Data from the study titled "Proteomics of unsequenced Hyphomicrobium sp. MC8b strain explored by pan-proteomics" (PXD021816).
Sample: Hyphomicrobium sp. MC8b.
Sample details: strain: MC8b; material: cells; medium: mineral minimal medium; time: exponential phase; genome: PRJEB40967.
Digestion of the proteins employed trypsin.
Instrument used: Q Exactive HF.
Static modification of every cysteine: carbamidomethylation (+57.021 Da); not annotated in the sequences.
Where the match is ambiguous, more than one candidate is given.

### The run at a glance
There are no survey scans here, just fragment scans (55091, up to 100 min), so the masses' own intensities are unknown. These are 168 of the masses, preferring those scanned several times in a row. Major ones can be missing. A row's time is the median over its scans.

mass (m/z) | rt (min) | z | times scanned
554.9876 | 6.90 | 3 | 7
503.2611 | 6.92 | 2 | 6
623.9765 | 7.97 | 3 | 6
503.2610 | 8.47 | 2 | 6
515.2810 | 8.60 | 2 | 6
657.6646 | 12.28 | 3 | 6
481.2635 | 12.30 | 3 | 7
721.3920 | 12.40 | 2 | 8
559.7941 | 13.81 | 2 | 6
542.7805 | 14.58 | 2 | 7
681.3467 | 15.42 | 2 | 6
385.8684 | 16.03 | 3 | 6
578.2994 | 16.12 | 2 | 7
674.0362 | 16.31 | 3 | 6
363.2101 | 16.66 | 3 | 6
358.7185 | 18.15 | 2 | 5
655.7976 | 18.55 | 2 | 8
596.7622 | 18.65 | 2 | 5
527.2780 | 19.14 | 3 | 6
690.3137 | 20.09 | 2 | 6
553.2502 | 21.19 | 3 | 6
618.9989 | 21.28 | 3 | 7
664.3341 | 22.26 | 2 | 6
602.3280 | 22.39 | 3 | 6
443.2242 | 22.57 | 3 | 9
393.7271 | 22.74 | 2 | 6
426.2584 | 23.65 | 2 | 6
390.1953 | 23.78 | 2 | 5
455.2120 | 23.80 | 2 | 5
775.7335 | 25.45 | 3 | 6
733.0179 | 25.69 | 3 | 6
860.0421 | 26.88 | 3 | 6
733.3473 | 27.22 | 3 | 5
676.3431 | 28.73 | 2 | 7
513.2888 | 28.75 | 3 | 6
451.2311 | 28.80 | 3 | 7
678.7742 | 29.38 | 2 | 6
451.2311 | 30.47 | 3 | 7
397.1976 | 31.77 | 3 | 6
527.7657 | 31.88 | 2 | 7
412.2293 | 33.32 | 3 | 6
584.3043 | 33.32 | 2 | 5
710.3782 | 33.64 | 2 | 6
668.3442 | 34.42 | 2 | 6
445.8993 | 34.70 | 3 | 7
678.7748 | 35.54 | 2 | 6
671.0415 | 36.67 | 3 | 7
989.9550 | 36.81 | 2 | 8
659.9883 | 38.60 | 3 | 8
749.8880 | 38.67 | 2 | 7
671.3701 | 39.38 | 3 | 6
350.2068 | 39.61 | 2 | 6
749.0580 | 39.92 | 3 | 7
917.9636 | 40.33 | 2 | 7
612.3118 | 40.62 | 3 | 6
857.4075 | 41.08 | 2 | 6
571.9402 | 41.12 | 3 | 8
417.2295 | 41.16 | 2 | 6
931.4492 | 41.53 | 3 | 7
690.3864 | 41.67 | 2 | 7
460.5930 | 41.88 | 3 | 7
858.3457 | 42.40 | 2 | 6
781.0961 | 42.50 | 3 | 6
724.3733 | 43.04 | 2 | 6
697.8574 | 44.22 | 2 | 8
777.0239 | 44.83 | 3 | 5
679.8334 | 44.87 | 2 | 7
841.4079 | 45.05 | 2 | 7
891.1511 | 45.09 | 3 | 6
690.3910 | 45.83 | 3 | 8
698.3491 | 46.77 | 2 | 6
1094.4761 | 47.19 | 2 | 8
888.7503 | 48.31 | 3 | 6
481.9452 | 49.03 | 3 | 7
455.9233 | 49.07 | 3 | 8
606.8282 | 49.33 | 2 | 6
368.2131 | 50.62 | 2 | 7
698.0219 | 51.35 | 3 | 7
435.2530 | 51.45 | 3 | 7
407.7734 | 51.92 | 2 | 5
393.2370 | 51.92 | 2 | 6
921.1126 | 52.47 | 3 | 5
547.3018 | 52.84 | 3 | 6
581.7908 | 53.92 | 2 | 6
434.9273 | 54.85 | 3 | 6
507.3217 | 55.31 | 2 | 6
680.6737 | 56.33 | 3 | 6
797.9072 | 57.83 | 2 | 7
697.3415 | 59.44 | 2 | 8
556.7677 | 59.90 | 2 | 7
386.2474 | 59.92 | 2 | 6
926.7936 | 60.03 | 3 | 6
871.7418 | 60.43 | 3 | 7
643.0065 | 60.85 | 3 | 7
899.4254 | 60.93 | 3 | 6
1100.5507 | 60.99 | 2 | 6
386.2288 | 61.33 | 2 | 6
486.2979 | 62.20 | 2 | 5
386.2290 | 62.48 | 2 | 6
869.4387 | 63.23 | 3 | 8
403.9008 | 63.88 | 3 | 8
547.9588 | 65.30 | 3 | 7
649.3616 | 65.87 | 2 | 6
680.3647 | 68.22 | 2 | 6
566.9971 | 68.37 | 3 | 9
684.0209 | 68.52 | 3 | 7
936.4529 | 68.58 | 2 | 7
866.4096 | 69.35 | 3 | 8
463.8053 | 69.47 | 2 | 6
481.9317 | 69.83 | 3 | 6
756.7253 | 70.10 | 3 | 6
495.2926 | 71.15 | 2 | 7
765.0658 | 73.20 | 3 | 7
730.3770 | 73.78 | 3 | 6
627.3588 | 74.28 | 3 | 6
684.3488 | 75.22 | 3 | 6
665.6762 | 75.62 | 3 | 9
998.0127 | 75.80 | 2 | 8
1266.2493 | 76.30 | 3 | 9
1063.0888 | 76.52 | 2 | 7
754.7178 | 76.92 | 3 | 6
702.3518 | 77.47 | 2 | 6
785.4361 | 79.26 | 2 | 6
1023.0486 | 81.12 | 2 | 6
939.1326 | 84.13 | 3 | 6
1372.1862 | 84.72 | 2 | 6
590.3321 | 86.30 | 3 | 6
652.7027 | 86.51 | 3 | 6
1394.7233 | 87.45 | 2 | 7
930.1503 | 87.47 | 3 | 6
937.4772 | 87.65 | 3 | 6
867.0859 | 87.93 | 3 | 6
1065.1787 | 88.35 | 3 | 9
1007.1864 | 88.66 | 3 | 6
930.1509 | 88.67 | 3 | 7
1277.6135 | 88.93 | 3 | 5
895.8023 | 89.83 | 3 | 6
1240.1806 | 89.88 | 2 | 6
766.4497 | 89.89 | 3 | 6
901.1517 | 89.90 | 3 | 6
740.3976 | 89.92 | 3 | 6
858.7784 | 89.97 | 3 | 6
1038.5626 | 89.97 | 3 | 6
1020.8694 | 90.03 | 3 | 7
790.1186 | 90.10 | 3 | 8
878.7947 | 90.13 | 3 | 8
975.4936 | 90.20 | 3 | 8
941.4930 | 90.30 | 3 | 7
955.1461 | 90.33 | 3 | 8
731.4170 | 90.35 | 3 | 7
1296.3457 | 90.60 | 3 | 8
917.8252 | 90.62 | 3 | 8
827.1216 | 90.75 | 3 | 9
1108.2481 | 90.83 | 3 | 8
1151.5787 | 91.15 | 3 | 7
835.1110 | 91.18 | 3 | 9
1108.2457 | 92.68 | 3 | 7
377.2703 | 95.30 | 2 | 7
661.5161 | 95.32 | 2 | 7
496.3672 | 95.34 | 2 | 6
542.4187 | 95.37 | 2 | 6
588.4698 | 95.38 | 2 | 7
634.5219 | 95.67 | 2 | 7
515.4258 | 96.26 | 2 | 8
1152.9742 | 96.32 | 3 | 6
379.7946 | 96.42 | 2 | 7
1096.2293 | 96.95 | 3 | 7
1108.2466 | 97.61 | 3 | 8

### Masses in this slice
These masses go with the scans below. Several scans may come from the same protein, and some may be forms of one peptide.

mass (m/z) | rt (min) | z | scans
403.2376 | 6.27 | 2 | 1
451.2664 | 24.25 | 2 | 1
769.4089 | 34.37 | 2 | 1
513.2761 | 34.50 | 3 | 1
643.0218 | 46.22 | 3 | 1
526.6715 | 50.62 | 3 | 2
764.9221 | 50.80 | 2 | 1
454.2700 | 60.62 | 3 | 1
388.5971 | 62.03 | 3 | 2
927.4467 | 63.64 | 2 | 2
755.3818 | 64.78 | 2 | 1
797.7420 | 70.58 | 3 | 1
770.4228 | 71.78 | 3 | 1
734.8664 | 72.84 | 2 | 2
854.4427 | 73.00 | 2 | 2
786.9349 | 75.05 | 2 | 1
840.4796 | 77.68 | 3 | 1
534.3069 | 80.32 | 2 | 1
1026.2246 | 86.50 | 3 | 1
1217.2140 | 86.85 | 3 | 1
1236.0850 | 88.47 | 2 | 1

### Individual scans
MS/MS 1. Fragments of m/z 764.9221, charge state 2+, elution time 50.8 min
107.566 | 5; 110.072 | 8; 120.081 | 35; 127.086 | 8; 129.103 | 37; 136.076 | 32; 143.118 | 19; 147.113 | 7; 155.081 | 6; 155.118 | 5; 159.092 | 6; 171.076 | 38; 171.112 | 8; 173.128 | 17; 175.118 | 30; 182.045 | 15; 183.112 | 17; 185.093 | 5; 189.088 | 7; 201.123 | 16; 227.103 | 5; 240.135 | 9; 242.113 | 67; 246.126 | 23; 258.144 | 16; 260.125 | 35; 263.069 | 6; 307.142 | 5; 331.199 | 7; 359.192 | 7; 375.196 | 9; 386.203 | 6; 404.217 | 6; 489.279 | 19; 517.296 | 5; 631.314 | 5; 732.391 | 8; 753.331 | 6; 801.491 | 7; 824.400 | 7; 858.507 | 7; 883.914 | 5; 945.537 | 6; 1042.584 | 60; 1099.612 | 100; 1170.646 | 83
Labelled peaks: nothing assigned
Peptide call: no peptide assigned

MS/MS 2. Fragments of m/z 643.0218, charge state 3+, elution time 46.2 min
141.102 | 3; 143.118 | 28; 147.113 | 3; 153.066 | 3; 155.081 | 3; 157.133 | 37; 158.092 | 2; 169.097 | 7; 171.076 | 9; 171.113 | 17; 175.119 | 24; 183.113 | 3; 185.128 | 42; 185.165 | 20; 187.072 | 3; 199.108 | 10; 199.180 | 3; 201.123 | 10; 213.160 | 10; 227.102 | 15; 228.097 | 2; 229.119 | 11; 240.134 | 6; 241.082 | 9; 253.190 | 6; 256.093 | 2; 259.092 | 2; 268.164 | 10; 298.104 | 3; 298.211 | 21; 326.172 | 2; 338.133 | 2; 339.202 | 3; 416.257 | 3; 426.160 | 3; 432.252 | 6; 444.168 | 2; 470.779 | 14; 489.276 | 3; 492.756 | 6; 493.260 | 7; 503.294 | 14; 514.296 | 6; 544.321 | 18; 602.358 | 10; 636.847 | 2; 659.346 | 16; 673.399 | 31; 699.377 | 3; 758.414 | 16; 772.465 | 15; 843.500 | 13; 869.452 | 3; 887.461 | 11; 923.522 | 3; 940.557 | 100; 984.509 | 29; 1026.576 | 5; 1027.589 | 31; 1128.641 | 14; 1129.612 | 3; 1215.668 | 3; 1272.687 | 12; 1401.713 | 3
Labelled peaks:
175.119,y1 +R
432.252,y3 +EK
503.294,y4 +A
602.358,y5 +V
772.465,y7 +IG
843.500,y8 +A
940.557,y9 +P
470.779,y9++
1027.589,y10 +S
514.296,y10++
1128.641,y11 +T
1215.668,y12 +S
1272.687,y13 +G
636.847,y13++
1401.713,y14 +E
185.128,b2 +AL
298.211,b3 +I
158.092,y1-NH3
923.522,y9-NH3
157.133,a2
141.102,int PA-CO
143.118,int IG-CO
169.097,int PA
171.113,int IG
185.165,int IV-CO
187.072,int EG
201.123,int VE-CO
213.160,int IV
229.119,int VE
241.082,int EE-H2O
259.092,int EE
339.202,int PAIG
Peptide call: ALIVEEGSTSPAIGVAEKR
Certainty: confident
From: Acyl-CoA synthetase (AMP-forming)/AMP-acid ligase II (SAMN04488557_3637, A0A1I7NUF7, Hyphomicrobium facile)

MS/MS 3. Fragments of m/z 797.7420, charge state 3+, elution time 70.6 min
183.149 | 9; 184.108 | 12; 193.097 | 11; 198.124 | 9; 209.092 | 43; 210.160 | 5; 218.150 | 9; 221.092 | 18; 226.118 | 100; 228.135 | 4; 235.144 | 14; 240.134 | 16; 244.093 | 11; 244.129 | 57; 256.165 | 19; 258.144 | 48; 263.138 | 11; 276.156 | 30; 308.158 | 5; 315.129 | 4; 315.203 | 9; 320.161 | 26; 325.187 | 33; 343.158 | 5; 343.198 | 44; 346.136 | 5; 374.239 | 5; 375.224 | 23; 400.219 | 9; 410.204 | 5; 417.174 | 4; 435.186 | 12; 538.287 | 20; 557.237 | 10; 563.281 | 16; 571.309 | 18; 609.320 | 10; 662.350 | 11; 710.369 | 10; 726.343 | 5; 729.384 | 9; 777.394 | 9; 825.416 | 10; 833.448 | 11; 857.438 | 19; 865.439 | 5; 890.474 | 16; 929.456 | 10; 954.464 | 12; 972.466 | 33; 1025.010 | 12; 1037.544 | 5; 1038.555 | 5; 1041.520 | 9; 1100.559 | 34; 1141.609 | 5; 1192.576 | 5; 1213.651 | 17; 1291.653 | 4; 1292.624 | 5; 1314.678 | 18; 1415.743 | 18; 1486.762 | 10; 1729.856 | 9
Labelled peaks:
276.156,y2 +EK
375.224,y3 +V
538.287,y4 +Y
609.320,y5 +A
710.369,y6 +T
857.438,y7 +F
972.466,y8 +D
1100.559,y9 +K
1213.651,y10 +L
1314.678,y11 +T
1415.743,y12 +T
1486.762,y13 +A
1729.856,y15 +DQ
865.439,y15++
1025.010,y18++ +GYV
244.129,b2 +DK
343.198,b3 +V
400.219,b4 +G
563.281,b5 +Y
662.350,b6 +V
1291.653,b12
258.144,y2-H2O
954.464,y8-H2O
226.118,b2-H2O
325.187,b3-H2O
315.203,a3
193.097,int GY-CO
221.092,int GY
235.144,int YV-CO
244.093,int DQ
263.138,int YV
315.129,int DQA
320.161,int VGY
343.158,int VDQ
435.186,int GYVD
Peptide call: DKVGYVDQATTLKDFTAYVEK
Certainty: confident

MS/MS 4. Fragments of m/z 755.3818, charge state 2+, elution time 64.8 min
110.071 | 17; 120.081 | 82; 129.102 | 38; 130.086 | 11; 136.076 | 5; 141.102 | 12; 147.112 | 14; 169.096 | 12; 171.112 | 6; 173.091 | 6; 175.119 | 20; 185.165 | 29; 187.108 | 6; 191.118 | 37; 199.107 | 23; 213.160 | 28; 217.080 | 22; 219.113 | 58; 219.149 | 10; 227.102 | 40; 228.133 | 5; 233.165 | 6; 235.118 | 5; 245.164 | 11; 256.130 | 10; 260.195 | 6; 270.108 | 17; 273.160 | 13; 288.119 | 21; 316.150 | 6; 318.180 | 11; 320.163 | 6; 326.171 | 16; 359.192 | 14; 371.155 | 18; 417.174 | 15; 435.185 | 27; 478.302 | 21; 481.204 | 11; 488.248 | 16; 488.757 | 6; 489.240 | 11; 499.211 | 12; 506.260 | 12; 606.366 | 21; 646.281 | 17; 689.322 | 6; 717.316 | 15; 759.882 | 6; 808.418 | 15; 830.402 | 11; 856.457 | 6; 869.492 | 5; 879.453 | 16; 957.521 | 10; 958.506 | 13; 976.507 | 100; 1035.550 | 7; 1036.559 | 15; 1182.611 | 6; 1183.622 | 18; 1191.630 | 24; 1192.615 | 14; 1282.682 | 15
Labelled peaks:
147.112,y1 +K
260.195,y2 +L
478.302,y4 +FA
606.366,y6 +GA
879.453,y9 +SAD
976.507,y10 +P
488.757,y10++
219.113,b2 +FA
320.163,b3 +T
435.185,b4 +D
129.102,y1-H2O
130.086,y1-NH3
958.506,y10-H2O
417.174,b4-H2O
191.118,a2
256.130,int PSA
270.108,int ATD-H2O
288.119,int ATD
316.150,int TDV
371.155,int PSAD
499.211,int PSADGA
120.081,F immonium
Peptide call: FATDVPSADGAFALK
Certainty: confident
From: AsmA-like C-terminal region (SAMN04488557_0246, A0A1I7MU39, Hyphomicrobium facile)

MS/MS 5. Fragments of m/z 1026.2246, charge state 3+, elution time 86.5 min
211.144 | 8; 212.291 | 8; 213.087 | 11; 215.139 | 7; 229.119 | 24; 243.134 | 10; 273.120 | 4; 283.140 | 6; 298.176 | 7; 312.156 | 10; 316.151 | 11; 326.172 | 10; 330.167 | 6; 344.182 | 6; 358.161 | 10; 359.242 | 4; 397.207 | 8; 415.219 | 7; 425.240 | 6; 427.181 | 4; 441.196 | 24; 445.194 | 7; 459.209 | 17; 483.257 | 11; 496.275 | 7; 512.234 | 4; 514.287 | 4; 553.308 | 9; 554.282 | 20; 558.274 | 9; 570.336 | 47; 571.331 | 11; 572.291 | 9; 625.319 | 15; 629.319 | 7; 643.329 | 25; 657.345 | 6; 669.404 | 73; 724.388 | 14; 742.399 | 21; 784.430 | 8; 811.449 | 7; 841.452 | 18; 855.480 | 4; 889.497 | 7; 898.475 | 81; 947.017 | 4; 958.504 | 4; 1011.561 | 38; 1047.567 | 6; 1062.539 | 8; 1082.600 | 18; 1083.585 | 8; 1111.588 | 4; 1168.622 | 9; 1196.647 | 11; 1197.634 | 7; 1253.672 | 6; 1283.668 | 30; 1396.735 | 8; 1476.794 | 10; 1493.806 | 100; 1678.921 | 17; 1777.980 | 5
Labelled peaks:
359.242,y3 +AIR
570.336,y5 +PN
669.404,y6 +V
784.430,y7 +D
841.452,y8 +G
898.475,y9 +G
1011.561,y10 +L
1082.600,y11 +A
1196.647,y12 +N
1283.668,y13 +S
1493.806,y15 +PI
811.449,y16++ +K
1678.921,y17 +G
1777.980,y18 +V
889.497,y18++
947.017,y19++ +D
1111.588,y22++ +ESL
229.119,b2 +DI
358.161,b3 +E
459.209,b4 +T
572.291,b5 +L
643.329,b6 +A
742.399,b7 +V
855.480,b8 +L
553.308,y5-NH3
1476.794,y15-NH3
441.196,b4-H2O
554.282,b5-H2O
625.319,b6-H2O
724.388,b7-H2O
330.167,a3
211.144,int PI
215.139,int TL
243.134,int IE
273.120,int SNA
283.140,int PNA
298.176,int PIS
312.156,int DVP
316.151,int SLD
326.172,int IET-H2O
344.182,int IET
415.219,int ETLA
445.194,int ESLD
483.257,int PISNA
Peptide call: DIETLAVLESLDVGKPISNALGGDVPNAIR
Certainty: confident
From: a variant or close relative of Aldehyde dehydrogenase (HYPDE_32908, N0B411, Hyphomicrobium denitrificans)

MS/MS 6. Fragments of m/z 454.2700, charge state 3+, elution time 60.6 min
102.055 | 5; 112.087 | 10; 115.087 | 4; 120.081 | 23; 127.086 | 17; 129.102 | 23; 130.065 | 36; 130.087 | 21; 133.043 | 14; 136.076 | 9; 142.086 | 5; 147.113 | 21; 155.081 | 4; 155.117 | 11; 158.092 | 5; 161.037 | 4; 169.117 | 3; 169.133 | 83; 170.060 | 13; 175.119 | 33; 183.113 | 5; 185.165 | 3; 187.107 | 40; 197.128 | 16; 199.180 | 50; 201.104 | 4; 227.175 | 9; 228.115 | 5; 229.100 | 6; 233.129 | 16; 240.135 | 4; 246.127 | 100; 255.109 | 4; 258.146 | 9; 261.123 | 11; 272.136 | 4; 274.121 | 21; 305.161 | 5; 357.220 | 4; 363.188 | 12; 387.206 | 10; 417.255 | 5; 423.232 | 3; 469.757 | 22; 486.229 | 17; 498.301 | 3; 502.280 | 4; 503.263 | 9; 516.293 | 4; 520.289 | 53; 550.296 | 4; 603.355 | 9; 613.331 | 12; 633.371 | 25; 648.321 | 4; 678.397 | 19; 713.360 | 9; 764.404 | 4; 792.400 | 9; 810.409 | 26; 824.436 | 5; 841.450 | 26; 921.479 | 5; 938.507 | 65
Labelled peaks:
147.113,y1 +K
678.397,y5
841.450,y6 +Y
938.507,y7 +P
469.757,y7++
227.175,b2 +LL
129.102,y1-H2O
130.087,y1-NH3
258.146,y2-H2O
824.436,y6-NH3
921.479,y7-NH3
199.180,a2
516.293,int PYVR
792.400,int PYVRFE
102.055,E immonium
112.087,R-NH3 immonium
120.081,F immonium
136.076,Y immonium
Peptide call: LLPVPYVRFEK
Certainty: confident
From: AsmA-like C-terminal region (SAMN04488557_0246, A0A1I7MU39, Hyphomicrobium facile)

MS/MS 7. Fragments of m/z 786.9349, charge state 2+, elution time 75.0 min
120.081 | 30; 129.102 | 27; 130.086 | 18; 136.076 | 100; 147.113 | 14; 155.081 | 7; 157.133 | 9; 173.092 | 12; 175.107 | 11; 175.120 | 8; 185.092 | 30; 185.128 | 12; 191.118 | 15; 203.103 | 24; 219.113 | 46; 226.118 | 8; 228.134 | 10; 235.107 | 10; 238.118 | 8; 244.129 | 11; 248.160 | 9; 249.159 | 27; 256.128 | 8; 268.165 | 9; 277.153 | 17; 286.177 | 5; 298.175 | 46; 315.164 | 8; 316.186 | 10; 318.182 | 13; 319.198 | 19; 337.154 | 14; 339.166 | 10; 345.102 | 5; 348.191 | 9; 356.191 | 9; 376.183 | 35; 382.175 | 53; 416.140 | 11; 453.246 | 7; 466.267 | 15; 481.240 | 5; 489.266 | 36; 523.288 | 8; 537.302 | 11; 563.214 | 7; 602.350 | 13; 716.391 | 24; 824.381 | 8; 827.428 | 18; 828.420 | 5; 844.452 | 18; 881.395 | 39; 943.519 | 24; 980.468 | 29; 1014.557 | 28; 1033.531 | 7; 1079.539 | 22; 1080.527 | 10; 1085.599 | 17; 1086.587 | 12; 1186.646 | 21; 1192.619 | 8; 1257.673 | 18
Labelled peaks:
147.113,y1 +K
376.183,y4 +GGD
489.266,y5 +L
602.350,y6 +I
716.391,y7 +N
844.452,y8 +Q
943.519,y9 +V
1014.557,y10 +A
1085.599,y11 +A
1186.646,y12 +T
1257.673,y13 +A
203.103,b2 +TT
316.186,b3 +I
129.102,y1-H2O
130.086,y1-NH3
244.129,y2-H2O
827.428,y8-NH3
185.092,b2-H2O
298.175,b3-H2O
175.107,a2
228.134,int LGG
268.165,int TIA-H2O
286.177,int TIA
315.164,int ATAA
356.191,int QNI
Peptide call: TTIATAAVQNILGGDK
Certainty: confident
From: Citronellol/citronellal dehydrogenase (SAMN04488557_2126, A0A1I7NGR8, Hyphomicrobium facile)

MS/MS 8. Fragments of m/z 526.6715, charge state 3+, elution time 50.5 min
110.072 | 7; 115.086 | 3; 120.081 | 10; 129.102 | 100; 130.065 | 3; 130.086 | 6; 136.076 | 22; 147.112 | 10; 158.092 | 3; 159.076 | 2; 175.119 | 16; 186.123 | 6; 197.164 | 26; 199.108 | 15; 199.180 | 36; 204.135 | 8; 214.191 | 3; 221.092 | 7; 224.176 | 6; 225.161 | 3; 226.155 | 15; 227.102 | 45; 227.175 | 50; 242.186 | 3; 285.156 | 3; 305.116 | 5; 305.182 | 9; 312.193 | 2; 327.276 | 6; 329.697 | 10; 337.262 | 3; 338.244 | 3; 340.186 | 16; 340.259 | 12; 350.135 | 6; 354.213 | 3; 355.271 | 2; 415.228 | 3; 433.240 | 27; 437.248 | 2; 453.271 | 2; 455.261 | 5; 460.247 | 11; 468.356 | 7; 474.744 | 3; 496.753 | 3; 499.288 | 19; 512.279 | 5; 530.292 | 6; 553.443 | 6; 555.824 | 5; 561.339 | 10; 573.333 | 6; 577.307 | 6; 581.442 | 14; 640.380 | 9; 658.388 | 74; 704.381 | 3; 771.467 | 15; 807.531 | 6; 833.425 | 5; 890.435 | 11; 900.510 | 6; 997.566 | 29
Labelled peaks:
147.112,y1 +K
204.135,y2 +G
305.182,y3 +T
433.240,y5 +GA
561.339,y6 +K
658.388,y7 +P
329.697,y7++
771.467,y8 +I
900.510,y9 +E
997.566,y10 +P
499.288,y10++
555.824,y11++ +L
242.186,b2 +KI
355.271,b3 +L
468.356,b4 +L
581.442,b5 +L
807.531,b7 +PE
129.102,y1-H2O
130.086,y1-NH3
186.123,y2-H2O
415.228,y5-H2O
640.380,y7-H2O
224.176,b2-H2O
225.161,b2-NH3
337.262,b3-H2O
338.244,b3-NH3
214.191,a2
327.276,a3
553.443,a5
340.186,int LPE
340.259,int ILL
354.213,int PKGA
453.271,int LLPE
455.261,int PKGAT
512.279,int PKGATG
Peptide call: KILLLPEIPKGATGK
Certainty: confident
From: Acyl-CoA synthetase (AMP-forming)/AMP-acid ligase II (SAMN04488557_3637, A0A1I7NUF7, Hyphomicrobium facile)
Probably mixed in: YGEMIGLDR (2+, m/z 527.26): y1 175.119, b2 221.092, b3 350.135, y5 573.333, y6 704.381, y8 890.435

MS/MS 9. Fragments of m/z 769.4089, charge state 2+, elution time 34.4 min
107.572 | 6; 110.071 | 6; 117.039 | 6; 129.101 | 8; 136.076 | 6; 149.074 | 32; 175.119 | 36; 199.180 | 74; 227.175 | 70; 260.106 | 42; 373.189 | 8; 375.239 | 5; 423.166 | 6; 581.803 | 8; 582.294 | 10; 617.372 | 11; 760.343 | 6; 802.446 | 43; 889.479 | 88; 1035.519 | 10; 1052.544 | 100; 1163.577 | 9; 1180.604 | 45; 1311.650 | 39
Labelled peaks:
175.119,y1 +R
617.372,y5
802.446,y7 +GQ
889.479,y8 +S
1052.544,y9 +Y
1180.604,y10 +Q
1311.650,y11 +M
227.175,b2 +LL
1035.519,y9-NH3
1163.577,y10-NH3
581.803,y10-H2O++
582.294,y10-NH3++
199.180,a2
260.106,int MQ
373.189,int LMQ
423.166,int MQY
136.076,Y immonium
Peptide call: LLMQYSGQSNLKR
Certainty: confident
From: Aldehyde dehydrogenase (HYPDE_32908, N0B411, Hyphomicrobium denitrificans)

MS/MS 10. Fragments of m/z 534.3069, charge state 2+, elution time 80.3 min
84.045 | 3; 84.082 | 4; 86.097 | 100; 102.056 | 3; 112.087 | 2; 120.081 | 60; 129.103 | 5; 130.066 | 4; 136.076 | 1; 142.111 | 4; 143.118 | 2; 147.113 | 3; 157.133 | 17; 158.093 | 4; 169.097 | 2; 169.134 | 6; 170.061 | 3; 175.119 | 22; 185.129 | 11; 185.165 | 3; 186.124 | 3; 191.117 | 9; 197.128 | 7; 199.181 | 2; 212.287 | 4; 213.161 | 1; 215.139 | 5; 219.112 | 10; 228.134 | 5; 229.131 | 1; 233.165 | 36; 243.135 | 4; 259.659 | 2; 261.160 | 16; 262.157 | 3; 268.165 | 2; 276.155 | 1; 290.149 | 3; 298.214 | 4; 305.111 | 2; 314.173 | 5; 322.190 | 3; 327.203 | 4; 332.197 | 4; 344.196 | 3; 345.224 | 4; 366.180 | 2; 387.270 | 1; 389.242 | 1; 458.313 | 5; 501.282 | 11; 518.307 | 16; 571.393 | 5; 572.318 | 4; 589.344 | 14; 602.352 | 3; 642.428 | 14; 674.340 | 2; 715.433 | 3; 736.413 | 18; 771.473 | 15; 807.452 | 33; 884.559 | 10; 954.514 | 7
Labelled peaks:
175.119,y1 +R
322.190,y2 +F
518.307,y4 +PV
259.659,y4++
589.344,y5 +A
736.413,y6 +F
807.452,y7 +A
954.514,y8 +F
261.160,b2 +IF
332.197,b3 +A
158.093,y1-NH3
501.282,y4-NH3
572.318,y5-NH3
233.165,a2
169.097,int AP
169.134,int PV-CO
191.117,int FA-CO
197.128,int PV
219.112,int FA
268.165,int APV
290.149,int AFA
344.196,int PVF
366.180,int FAF
86.097,L/I immonium
112.087,R-NH3 immonium
120.081,F immonium
Peptide call: IFAFAPVFR
Certainty: confident
From: Lysyl-tRNA synthetase (HYPDE_31458, N0BBS7, Hyphomicrobium denitrificans)

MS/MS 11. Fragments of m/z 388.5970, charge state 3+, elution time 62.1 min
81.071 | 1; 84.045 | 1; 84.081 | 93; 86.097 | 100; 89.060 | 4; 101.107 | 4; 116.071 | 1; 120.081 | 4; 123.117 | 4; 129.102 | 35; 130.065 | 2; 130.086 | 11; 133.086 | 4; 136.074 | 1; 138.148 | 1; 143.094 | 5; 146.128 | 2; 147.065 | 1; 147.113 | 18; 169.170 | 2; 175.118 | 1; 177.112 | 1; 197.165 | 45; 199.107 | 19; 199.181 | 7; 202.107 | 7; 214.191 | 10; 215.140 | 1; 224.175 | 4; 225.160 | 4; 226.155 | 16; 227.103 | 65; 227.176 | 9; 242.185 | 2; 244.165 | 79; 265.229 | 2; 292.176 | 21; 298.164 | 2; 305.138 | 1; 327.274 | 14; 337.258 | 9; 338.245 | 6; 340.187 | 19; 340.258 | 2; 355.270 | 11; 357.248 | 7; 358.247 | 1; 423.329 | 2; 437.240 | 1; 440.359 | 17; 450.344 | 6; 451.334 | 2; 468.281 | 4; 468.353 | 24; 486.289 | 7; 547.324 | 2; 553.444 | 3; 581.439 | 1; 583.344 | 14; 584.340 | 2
Relative to scan 8, the neutral mass is about 414.22 Da lighter. Shared peaks include that scan's b2, b3, b4, b5 and y1. Shifted by that mass, divided by the ion's charge: scan 8's y7 to 244.165 (y2 here), y8 to 357.248 (y3 here), y9 to 486.289 (y4 here), y10 to 583.344 (y5 here), y10++ to 292.176 (y5++ here).
Labelled peaks:
147.113,y1 +K
244.165,y2 +P
357.248,y3 +I
486.289,y4 +E
583.344,y5 +P
292.176,y5++
242.185,b2 +KI
355.270,b3 +L
468.353,b4 +L
581.439,b5 +L
129.102,y1-H2O
130.086,y1-NH3
226.155,y2-H2O
468.281,y4-H2O
224.175,b2-H2O
225.160,b2-NH3
337.258,b3-H2O
338.245,b3-NH3
450.344,b4-H2O
101.107,a1
214.191,a2
327.274,a3
440.359,a4
553.444,a5
199.107,int PE-CO
199.181,int IL-CO
227.103,int PE
227.176,int IL
340.187,int LPE
340.258,int ILL
437.240,int PEIP
84.045,E-H2O immonium
84.081,K-NH3 immonium
86.097,L/I immonium
Peptide call: KILLLPEIPK
Certainty: confident
From: Acyl-CoA synthetase (AMP-forming)/AMP-acid ligase II (SAMN04488557_3637, A0A1I7NUF7, Hyphomicrobium facile)

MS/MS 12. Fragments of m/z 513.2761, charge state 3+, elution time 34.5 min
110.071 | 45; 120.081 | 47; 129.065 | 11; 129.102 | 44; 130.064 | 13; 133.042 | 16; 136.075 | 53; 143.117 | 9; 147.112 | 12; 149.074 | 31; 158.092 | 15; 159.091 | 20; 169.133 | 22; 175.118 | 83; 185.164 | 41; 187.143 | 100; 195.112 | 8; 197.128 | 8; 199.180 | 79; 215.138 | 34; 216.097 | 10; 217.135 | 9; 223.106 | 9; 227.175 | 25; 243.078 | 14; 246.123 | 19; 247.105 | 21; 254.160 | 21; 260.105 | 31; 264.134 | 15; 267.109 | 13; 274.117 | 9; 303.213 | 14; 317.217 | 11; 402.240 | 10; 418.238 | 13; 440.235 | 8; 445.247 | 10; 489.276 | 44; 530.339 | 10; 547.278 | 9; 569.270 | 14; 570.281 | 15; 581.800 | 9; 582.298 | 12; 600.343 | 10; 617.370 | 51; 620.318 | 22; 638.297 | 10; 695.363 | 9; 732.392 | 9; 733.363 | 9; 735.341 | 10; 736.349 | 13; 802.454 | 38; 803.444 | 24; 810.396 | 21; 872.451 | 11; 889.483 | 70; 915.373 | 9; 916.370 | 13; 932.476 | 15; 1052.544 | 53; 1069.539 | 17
The same neutral mass as scan 9, in a different charge state and at about the same time. Shared peaks include that scan's b2, y1, y5, y7, y8 and y9.
Labelled peaks:
175.118,y1 +R
303.213,y2 +K
530.339,y4 +NL
617.370,y5 +S
802.454,y7 +GQ
889.483,y8 +S
445.247,y8++
1052.544,y9 +Y
227.175,b2 +LL
158.092,y1-NH3
600.343,y5-NH3
872.451,y8-NH3
581.800,y10-H2O++
582.298,y10-NH3++
199.180,a2
136.075,Y immonium
Peptide call: LLMQYSGQSNLKR
Certainty: confident
From: Aldehyde dehydrogenase (HYPDE_32908, N0B411, Hyphomicrobium denitrificans)
Probably mixed in: RPWECADMSQVR (3+, m/z 512.23): b2 254.160, y4 489.276, y5 620.318, y6 735.341, b7 915.373

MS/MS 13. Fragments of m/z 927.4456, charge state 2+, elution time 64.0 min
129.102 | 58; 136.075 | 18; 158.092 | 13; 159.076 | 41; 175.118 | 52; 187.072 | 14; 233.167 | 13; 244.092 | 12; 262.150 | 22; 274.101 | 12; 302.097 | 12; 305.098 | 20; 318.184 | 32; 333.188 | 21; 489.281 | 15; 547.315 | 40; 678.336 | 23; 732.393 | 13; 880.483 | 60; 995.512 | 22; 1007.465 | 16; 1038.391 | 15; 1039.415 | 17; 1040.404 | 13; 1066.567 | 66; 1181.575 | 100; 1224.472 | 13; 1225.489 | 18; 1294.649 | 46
Labelled peaks:
175.118,y1 +R
333.188,y3 +TG
547.315,y5 +TI
880.483,y8 +GYI
995.512,y9 +D
1181.575,y11 +DA
1294.649,y12 +I
159.076,b2 +TG
274.101,b3 +D
158.092,y1-NH3
187.072,int DA
244.092,int DQ
302.097,int DAD
136.075,Y immonium
Peptide call: TGDQGTIDADGYITITGR
Certainty: confident
From: Acyl-CoA synthetase (AMP-forming)/AMP-acid ligase II (SAMN04488557_3637, A0A1I7NUF7, Hyphomicrobium facile)

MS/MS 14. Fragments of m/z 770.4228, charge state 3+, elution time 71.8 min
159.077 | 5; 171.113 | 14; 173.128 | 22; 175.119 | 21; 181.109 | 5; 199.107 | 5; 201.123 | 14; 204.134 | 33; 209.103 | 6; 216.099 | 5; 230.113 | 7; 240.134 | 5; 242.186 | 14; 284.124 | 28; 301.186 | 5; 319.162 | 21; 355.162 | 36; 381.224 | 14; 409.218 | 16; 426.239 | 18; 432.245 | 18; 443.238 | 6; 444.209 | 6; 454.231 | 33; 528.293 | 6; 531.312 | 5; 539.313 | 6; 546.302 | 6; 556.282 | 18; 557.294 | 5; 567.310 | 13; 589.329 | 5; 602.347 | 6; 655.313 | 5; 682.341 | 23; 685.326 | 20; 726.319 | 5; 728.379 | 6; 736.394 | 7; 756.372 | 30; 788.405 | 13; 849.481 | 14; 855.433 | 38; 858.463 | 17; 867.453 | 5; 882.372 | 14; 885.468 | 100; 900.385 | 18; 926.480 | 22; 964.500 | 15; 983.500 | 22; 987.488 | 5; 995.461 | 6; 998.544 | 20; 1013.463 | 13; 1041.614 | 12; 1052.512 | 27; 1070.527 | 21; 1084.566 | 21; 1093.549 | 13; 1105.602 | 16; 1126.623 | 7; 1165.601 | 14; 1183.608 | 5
Labelled peaks:
204.134,y2 +GK
319.162,y3 +D
432.245,y4 +I
531.312,y5 +V
602.347,y6 +A
788.405,y8 +GE
885.468,y9 +P
443.238,y9++
998.544,y10 +L
201.123,b2 +SL
409.218,b4 +AH
556.282,b5 +F
685.326,b6 +E
756.372,b7 +A
855.433,b8 +V
926.480,b9 +A
983.500,b10 +G
1070.527,b11 +S
1183.608,b12 +L
867.453,y9-H2O
1052.512,b11-H2O
1165.601,b12-H2O
173.128,a2
381.224,a4
528.293,a5
171.113,int AV
181.109,int AH-CO
209.103,int AH
216.099,int AGS
242.186,int LK
284.124,int PGE
355.162,int PGEA
454.231,int PGEAV
567.310,int PGEAVI
Peptide call: SLAHFEAVAGSLKLPGEAVIDGK
Certainty: confident
From: Aldehyde dehydrogenase (HYPDE_32908, N0B411, Hyphomicrobium denitrificans)

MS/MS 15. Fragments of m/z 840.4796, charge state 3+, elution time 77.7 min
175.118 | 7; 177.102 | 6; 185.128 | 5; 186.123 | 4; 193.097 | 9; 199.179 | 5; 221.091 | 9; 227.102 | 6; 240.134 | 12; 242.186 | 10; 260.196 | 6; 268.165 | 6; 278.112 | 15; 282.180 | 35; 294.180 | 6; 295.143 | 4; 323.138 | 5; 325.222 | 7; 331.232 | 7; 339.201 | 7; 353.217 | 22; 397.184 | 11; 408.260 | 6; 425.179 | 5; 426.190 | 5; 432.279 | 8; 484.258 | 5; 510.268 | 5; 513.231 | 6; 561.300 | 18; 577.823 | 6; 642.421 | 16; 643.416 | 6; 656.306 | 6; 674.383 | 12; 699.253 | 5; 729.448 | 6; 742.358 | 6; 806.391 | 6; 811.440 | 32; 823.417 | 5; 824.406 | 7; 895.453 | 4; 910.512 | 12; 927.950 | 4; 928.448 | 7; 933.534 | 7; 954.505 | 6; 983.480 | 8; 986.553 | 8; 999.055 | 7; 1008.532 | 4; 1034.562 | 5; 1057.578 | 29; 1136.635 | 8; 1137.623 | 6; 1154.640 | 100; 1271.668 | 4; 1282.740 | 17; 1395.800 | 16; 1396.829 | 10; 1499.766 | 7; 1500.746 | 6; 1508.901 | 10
Labelled peaks:
260.196,y2 +LK
331.232,y3 +A
432.279,y4 +T
642.421,y6 +PL
729.448,y7 +S
986.553,y9 +EQ
1057.578,y10 +A
1154.640,y11 +P
577.823,y11++
1282.740,y12 +K
1395.800,y13 +L
185.128,b2 +IA
282.180,b3 +P
353.217,b4 +A
242.186,y2-H2O
1136.635,y11-H2O
1137.623,y11-NH3
674.383,b14-H2O++
325.222,a4
240.134,int APA
484.258,int PALAM
513.231,int PAEQS
Peptide call: IAPALAMGNSVVLKPAEQSPLTALK
Certainty: confident
From: Aldehyde dehydrogenase (HYPDE_32908, N0B411, Hyphomicrobium denitrificans)
Probably mixed in: GYGFIQPEEGGNDVFVHISAVER (3+, m/z 840.74): y1 175.118, b2 221.091, b3 278.112, b4 425.179, y5 561.300, y7 811.440, y8 910.512, y11 1271.668

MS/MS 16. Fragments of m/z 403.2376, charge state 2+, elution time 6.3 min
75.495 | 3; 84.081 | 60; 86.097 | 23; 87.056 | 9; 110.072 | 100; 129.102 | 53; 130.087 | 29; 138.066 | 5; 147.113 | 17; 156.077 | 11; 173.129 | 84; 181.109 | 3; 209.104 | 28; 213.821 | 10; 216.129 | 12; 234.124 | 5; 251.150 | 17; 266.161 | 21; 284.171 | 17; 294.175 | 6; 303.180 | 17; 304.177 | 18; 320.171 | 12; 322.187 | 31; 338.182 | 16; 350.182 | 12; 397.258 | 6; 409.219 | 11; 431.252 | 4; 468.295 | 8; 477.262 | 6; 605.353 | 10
Labelled peaks:
147.113,y1 +K
284.171,y2 +H
397.258,y3 +L
468.295,y4 +A
605.353,y5 +H
303.180,y5++
338.182,b3 +SLH
409.219,b4 +A
129.102,y1-H2O
130.087,y1-NH3
266.161,y2-H2O
320.171,b3-H2O
173.129,a2
181.109,int HA-CO
209.104,int HA
251.150,int LH
322.187,int LHA
84.081,K-NH3 immonium
86.097,L/I immonium
110.072,H immonium
Peptide call: SLHALHK
Certainty: confident
From: Aldehyde dehydrogenase (HYPDE_32908, N0B411, Hyphomicrobium denitrificans)

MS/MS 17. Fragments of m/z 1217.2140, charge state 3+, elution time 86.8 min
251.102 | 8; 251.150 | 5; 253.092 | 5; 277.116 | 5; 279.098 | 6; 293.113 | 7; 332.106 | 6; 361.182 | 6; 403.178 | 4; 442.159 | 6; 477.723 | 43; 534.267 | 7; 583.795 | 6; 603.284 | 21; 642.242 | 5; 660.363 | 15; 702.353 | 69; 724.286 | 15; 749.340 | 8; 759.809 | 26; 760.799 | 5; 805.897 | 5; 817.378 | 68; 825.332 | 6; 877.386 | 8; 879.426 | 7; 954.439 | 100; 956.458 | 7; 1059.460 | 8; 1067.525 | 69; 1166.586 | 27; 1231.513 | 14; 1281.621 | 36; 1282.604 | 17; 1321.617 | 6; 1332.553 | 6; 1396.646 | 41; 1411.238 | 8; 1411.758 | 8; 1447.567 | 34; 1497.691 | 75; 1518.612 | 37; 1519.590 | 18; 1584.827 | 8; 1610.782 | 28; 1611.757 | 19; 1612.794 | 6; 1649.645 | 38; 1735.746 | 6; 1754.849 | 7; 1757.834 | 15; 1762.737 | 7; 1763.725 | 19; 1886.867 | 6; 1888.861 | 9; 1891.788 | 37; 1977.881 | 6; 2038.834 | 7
Labelled peaks: nothing assigned
Peptide call: no reliable match

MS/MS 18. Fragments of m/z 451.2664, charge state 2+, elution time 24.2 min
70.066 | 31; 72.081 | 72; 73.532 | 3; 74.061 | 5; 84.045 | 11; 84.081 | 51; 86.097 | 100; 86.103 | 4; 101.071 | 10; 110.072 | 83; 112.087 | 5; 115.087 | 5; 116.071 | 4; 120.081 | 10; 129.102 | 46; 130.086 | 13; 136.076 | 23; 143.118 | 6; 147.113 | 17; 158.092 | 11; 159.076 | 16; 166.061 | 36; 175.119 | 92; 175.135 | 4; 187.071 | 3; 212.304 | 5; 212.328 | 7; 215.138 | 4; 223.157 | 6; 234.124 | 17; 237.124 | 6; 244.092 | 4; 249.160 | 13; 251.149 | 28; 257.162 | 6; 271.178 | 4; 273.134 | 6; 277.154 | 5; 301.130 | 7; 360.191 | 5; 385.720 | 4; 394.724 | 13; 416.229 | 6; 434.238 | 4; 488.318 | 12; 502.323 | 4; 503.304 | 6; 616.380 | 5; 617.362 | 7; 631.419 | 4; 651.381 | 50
Labelled peaks: nothing assigned
Peptide call: unassigned

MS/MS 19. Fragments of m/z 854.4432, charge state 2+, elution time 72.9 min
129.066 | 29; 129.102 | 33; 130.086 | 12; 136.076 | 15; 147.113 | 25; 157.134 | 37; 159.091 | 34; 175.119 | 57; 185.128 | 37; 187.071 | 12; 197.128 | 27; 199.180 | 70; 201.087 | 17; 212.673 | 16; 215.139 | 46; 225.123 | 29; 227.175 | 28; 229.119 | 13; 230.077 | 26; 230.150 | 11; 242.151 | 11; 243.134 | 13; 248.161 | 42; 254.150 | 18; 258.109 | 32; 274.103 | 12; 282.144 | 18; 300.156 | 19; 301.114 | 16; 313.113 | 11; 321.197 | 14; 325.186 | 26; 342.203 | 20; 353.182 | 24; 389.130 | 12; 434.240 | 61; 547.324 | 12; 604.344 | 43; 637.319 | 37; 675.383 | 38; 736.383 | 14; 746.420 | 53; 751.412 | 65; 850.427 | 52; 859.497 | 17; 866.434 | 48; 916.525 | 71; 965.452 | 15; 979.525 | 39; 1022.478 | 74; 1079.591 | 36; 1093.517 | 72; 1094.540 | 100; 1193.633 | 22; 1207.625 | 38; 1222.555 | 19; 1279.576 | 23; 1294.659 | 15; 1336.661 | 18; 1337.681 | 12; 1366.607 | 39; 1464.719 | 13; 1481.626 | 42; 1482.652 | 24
Labelled peaks:
147.113,y1 +K
248.161,y2 +T
434.240,y3 +W
547.324,y4 +L
604.344,y5 +G
675.383,y6 +A
746.420,y7 +A
859.497,y8 +L
916.525,y9 +G
1079.591,y10 +Y
1193.633,y11 +N
185.128,b2 +IA
129.102,y1-H2O
130.086,y1-NH3
230.150,y2-H2O
282.144,b3-NH3
157.134,a2
242.151,int GLA
301.114,int AND
136.076,Y immonium
159.091,W immonium
Peptide call: IANDTNYGLAAGLWTK
Certainty: confident
From: Aldehyde dehydrogenase (HYPDE_32908, N0B411, Hyphomicrobium denitrificans)

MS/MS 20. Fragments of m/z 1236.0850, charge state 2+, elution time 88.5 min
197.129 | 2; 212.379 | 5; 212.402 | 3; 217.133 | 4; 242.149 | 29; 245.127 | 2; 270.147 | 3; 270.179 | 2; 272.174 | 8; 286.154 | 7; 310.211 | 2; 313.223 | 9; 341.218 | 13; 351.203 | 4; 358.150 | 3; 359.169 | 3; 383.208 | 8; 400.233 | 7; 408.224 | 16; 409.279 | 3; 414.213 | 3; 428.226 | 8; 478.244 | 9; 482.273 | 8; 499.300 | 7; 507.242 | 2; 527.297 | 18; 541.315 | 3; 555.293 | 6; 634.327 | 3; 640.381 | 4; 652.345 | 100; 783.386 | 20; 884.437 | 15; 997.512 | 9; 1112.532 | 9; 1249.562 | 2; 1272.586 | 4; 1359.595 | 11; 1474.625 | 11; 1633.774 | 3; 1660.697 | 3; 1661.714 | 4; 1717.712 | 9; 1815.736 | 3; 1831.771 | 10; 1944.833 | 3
Labelled peaks:
351.203,y3 +GFK
408.224,y4 +G
555.293,y5 +F
652.345,y6 +P
783.386,y7 +M
884.437,y8 +T
1272.586,y11 +CDI
1660.697,y14 +WDS
1717.712,y15 +G
1831.771,y16 +N
1944.833,y17 +I
242.149,b3 +AGL
341.218,b4 +V
527.297,b5 +W
640.381,b6 +I
997.512,b9 +NGW
1112.532,b10 +D
1359.595,b12 +SC
1474.625,b13 +D
313.223,a4
499.300,a5
217.133,int PF-CO
245.127,int PF
270.179,int GLV
286.154,int VW
358.150,int NGW
359.169,int PFGG
414.213,int WIN
1661.714,y14 M+1
Peptide call: AGLVWINGWDSCDITMPFGGFK
Certainty: possible
Competing matches: AGLVWINGWDSCDLTMPFGGFK - possible
Mass alone cannot separate the I and L versions.
From: Aldehyde dehydrogenase (HYPDE_32908, N0B411, Hyphomicrobium denitrificans)

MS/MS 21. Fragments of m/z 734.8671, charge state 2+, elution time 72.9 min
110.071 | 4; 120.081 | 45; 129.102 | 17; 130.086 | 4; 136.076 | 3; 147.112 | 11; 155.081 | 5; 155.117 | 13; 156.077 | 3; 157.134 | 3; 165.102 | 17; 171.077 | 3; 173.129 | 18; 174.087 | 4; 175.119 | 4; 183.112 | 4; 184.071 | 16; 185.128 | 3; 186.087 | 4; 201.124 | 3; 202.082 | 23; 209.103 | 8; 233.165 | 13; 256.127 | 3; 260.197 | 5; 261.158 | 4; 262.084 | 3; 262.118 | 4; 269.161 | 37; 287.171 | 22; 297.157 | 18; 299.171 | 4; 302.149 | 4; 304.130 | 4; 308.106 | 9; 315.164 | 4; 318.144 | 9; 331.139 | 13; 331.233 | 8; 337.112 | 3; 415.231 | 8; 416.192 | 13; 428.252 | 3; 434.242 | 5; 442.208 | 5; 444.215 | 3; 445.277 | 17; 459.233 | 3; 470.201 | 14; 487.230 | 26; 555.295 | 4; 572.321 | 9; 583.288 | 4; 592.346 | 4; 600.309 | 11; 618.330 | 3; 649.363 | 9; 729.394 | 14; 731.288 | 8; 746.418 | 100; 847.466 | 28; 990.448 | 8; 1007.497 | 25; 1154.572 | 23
Labelled peaks:
147.112,y1 +K
260.197,y2 +L
331.233,y3 +A
445.277,y4 +N
592.346,y5 +F
649.363,y6 +G
746.418,y7 +P
847.466,y8 +T
1007.497,y9 +C
1154.572,y10 +F
202.082,b3 +GGS
315.164,b4 +I
129.102,y1-H2O
130.086,y1-NH3
428.252,y4-NH3
729.394,y7-NH3
415.231,y8-H2O++
184.071,b3-H2O
297.157,b4-H2O
174.087,a3
287.171,a4
155.081,int PG
157.134,int AL-CO
173.129,int SI-CO
183.112,int SI-H2O
185.128,int AL
186.087,int NA
201.124,int SI
233.165,int IF-CO
256.127,int TPG
261.158,int IF
262.084,int CT
262.118,int FN
299.171,int NAL
302.149,int PGF
308.106,int FC
416.192,int PGFN
487.230,int PGFNA
600.309,int PGFNAL
120.081,F immonium
Peptide call: GGSIFCTPGFNALK
Certainty: confident
From: Acyl-CoA synthetase (AMP-forming)/AMP-acid ligase II (SAMN04488557_3637, A0A1I7NUF7, Hyphomicrobium facile)

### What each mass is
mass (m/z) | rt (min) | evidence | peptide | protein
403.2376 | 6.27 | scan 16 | SLHALHK | Aldehyde dehydrogenase (N0B411)
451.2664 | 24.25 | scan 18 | unassigned | -
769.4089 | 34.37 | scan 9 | LLMQYSGQSNLKR | Aldehyde dehydrogenase (N0B411)
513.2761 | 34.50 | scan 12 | LLMQYSGQSNLKR | Aldehyde dehydrogenase (N0B411)
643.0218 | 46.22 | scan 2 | ALIVEEGSTSPAIGVAEKR | Acyl-CoA synthetase (AMP-forming)/AMP-acid ligase II (A0A1I7NUF7)
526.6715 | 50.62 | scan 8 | KILLLPEIPKGATGK | Acyl-CoA synthetase (AMP-forming)/AMP-acid ligase II (A0A1I7NUF7)
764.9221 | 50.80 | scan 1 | unassigned | -
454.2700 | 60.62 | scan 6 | LLPVPYVRFEK | AsmA-like C-terminal region (A0A1I7MU39)
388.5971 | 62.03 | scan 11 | KILLLPEIPK | Acyl-CoA synthetase (AMP-forming)/AMP-acid ligase II (A0A1I7NUF7)
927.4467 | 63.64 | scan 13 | TGDQGTIDADGYITITGR | Acyl-CoA synthetase (AMP-forming)/AMP-acid ligase II (A0A1I7NUF7)
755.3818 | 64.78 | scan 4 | FATDVPSADGAFALK | AsmA-like C-terminal region (A0A1I7MU39)
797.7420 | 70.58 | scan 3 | DKVGYVDQATTLKDFTAYVEK | -
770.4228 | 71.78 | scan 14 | SLAHFEAVAGSLKLPGEAVIDGK | Aldehyde dehydrogenase (N0B411)
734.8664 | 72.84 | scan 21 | GGSIFCTPGFNALK | Acyl-CoA synthetase (AMP-forming)/AMP-acid ligase II (A0A1I7NUF7)
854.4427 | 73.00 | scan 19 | IANDTNYGLAAGLWTK | Aldehyde dehydrogenase (N0B411)
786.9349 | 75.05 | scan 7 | TTIATAAVQNILGGDK | Citronellol/citronellal dehydrogenase (A0A1I7NGR8)
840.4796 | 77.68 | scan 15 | IAPALAMGNSVVLKPAEQSPLTALK | Aldehyde dehydrogenase (N0B411)
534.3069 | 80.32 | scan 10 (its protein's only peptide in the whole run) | IFAFAPVFR | Lysyl-tRNA synthetase (N0BBS7) (rests on one peptide)
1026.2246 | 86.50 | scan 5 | DIETLAVLESLDVGKPISNALGGDVPNAIR | a variant or close relative of Aldehyde dehydrogenase (N0B411)
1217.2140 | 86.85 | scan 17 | unassigned | -
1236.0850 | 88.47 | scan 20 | AGLVWINGWDSCDITMPFGGFK (I or L uncertain) | Aldehyde dehydrogenase (N0B411)

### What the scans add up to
- Scans 2, 8, 11, 13 and 21: 5 peptides of Acyl-CoA synthetase (AMP-forming)/AMP-acid ligase II (SAMN04488557_3637, A0A1I7NUF7, Hyphomicrobium facile). These scans cover residues 102-120, 226-239, 386-403 and 480-494 of its 507 residues.
- Scans 4 and 6: 2 peptides of AsmA-like C-terminal region (SAMN04488557_0246, A0A1I7MU39, Hyphomicrobium facile). These scans cover residues 57-67 and 200-214 of its 1348 residues.
- Scans 5, 9, 12, 14, 15, 16, 19 and 20: 7 peptides of Aldehyde dehydrogenase (HYPDE_32908, N0B411, Hyphomicrobium denitrificans) or of its close relatives.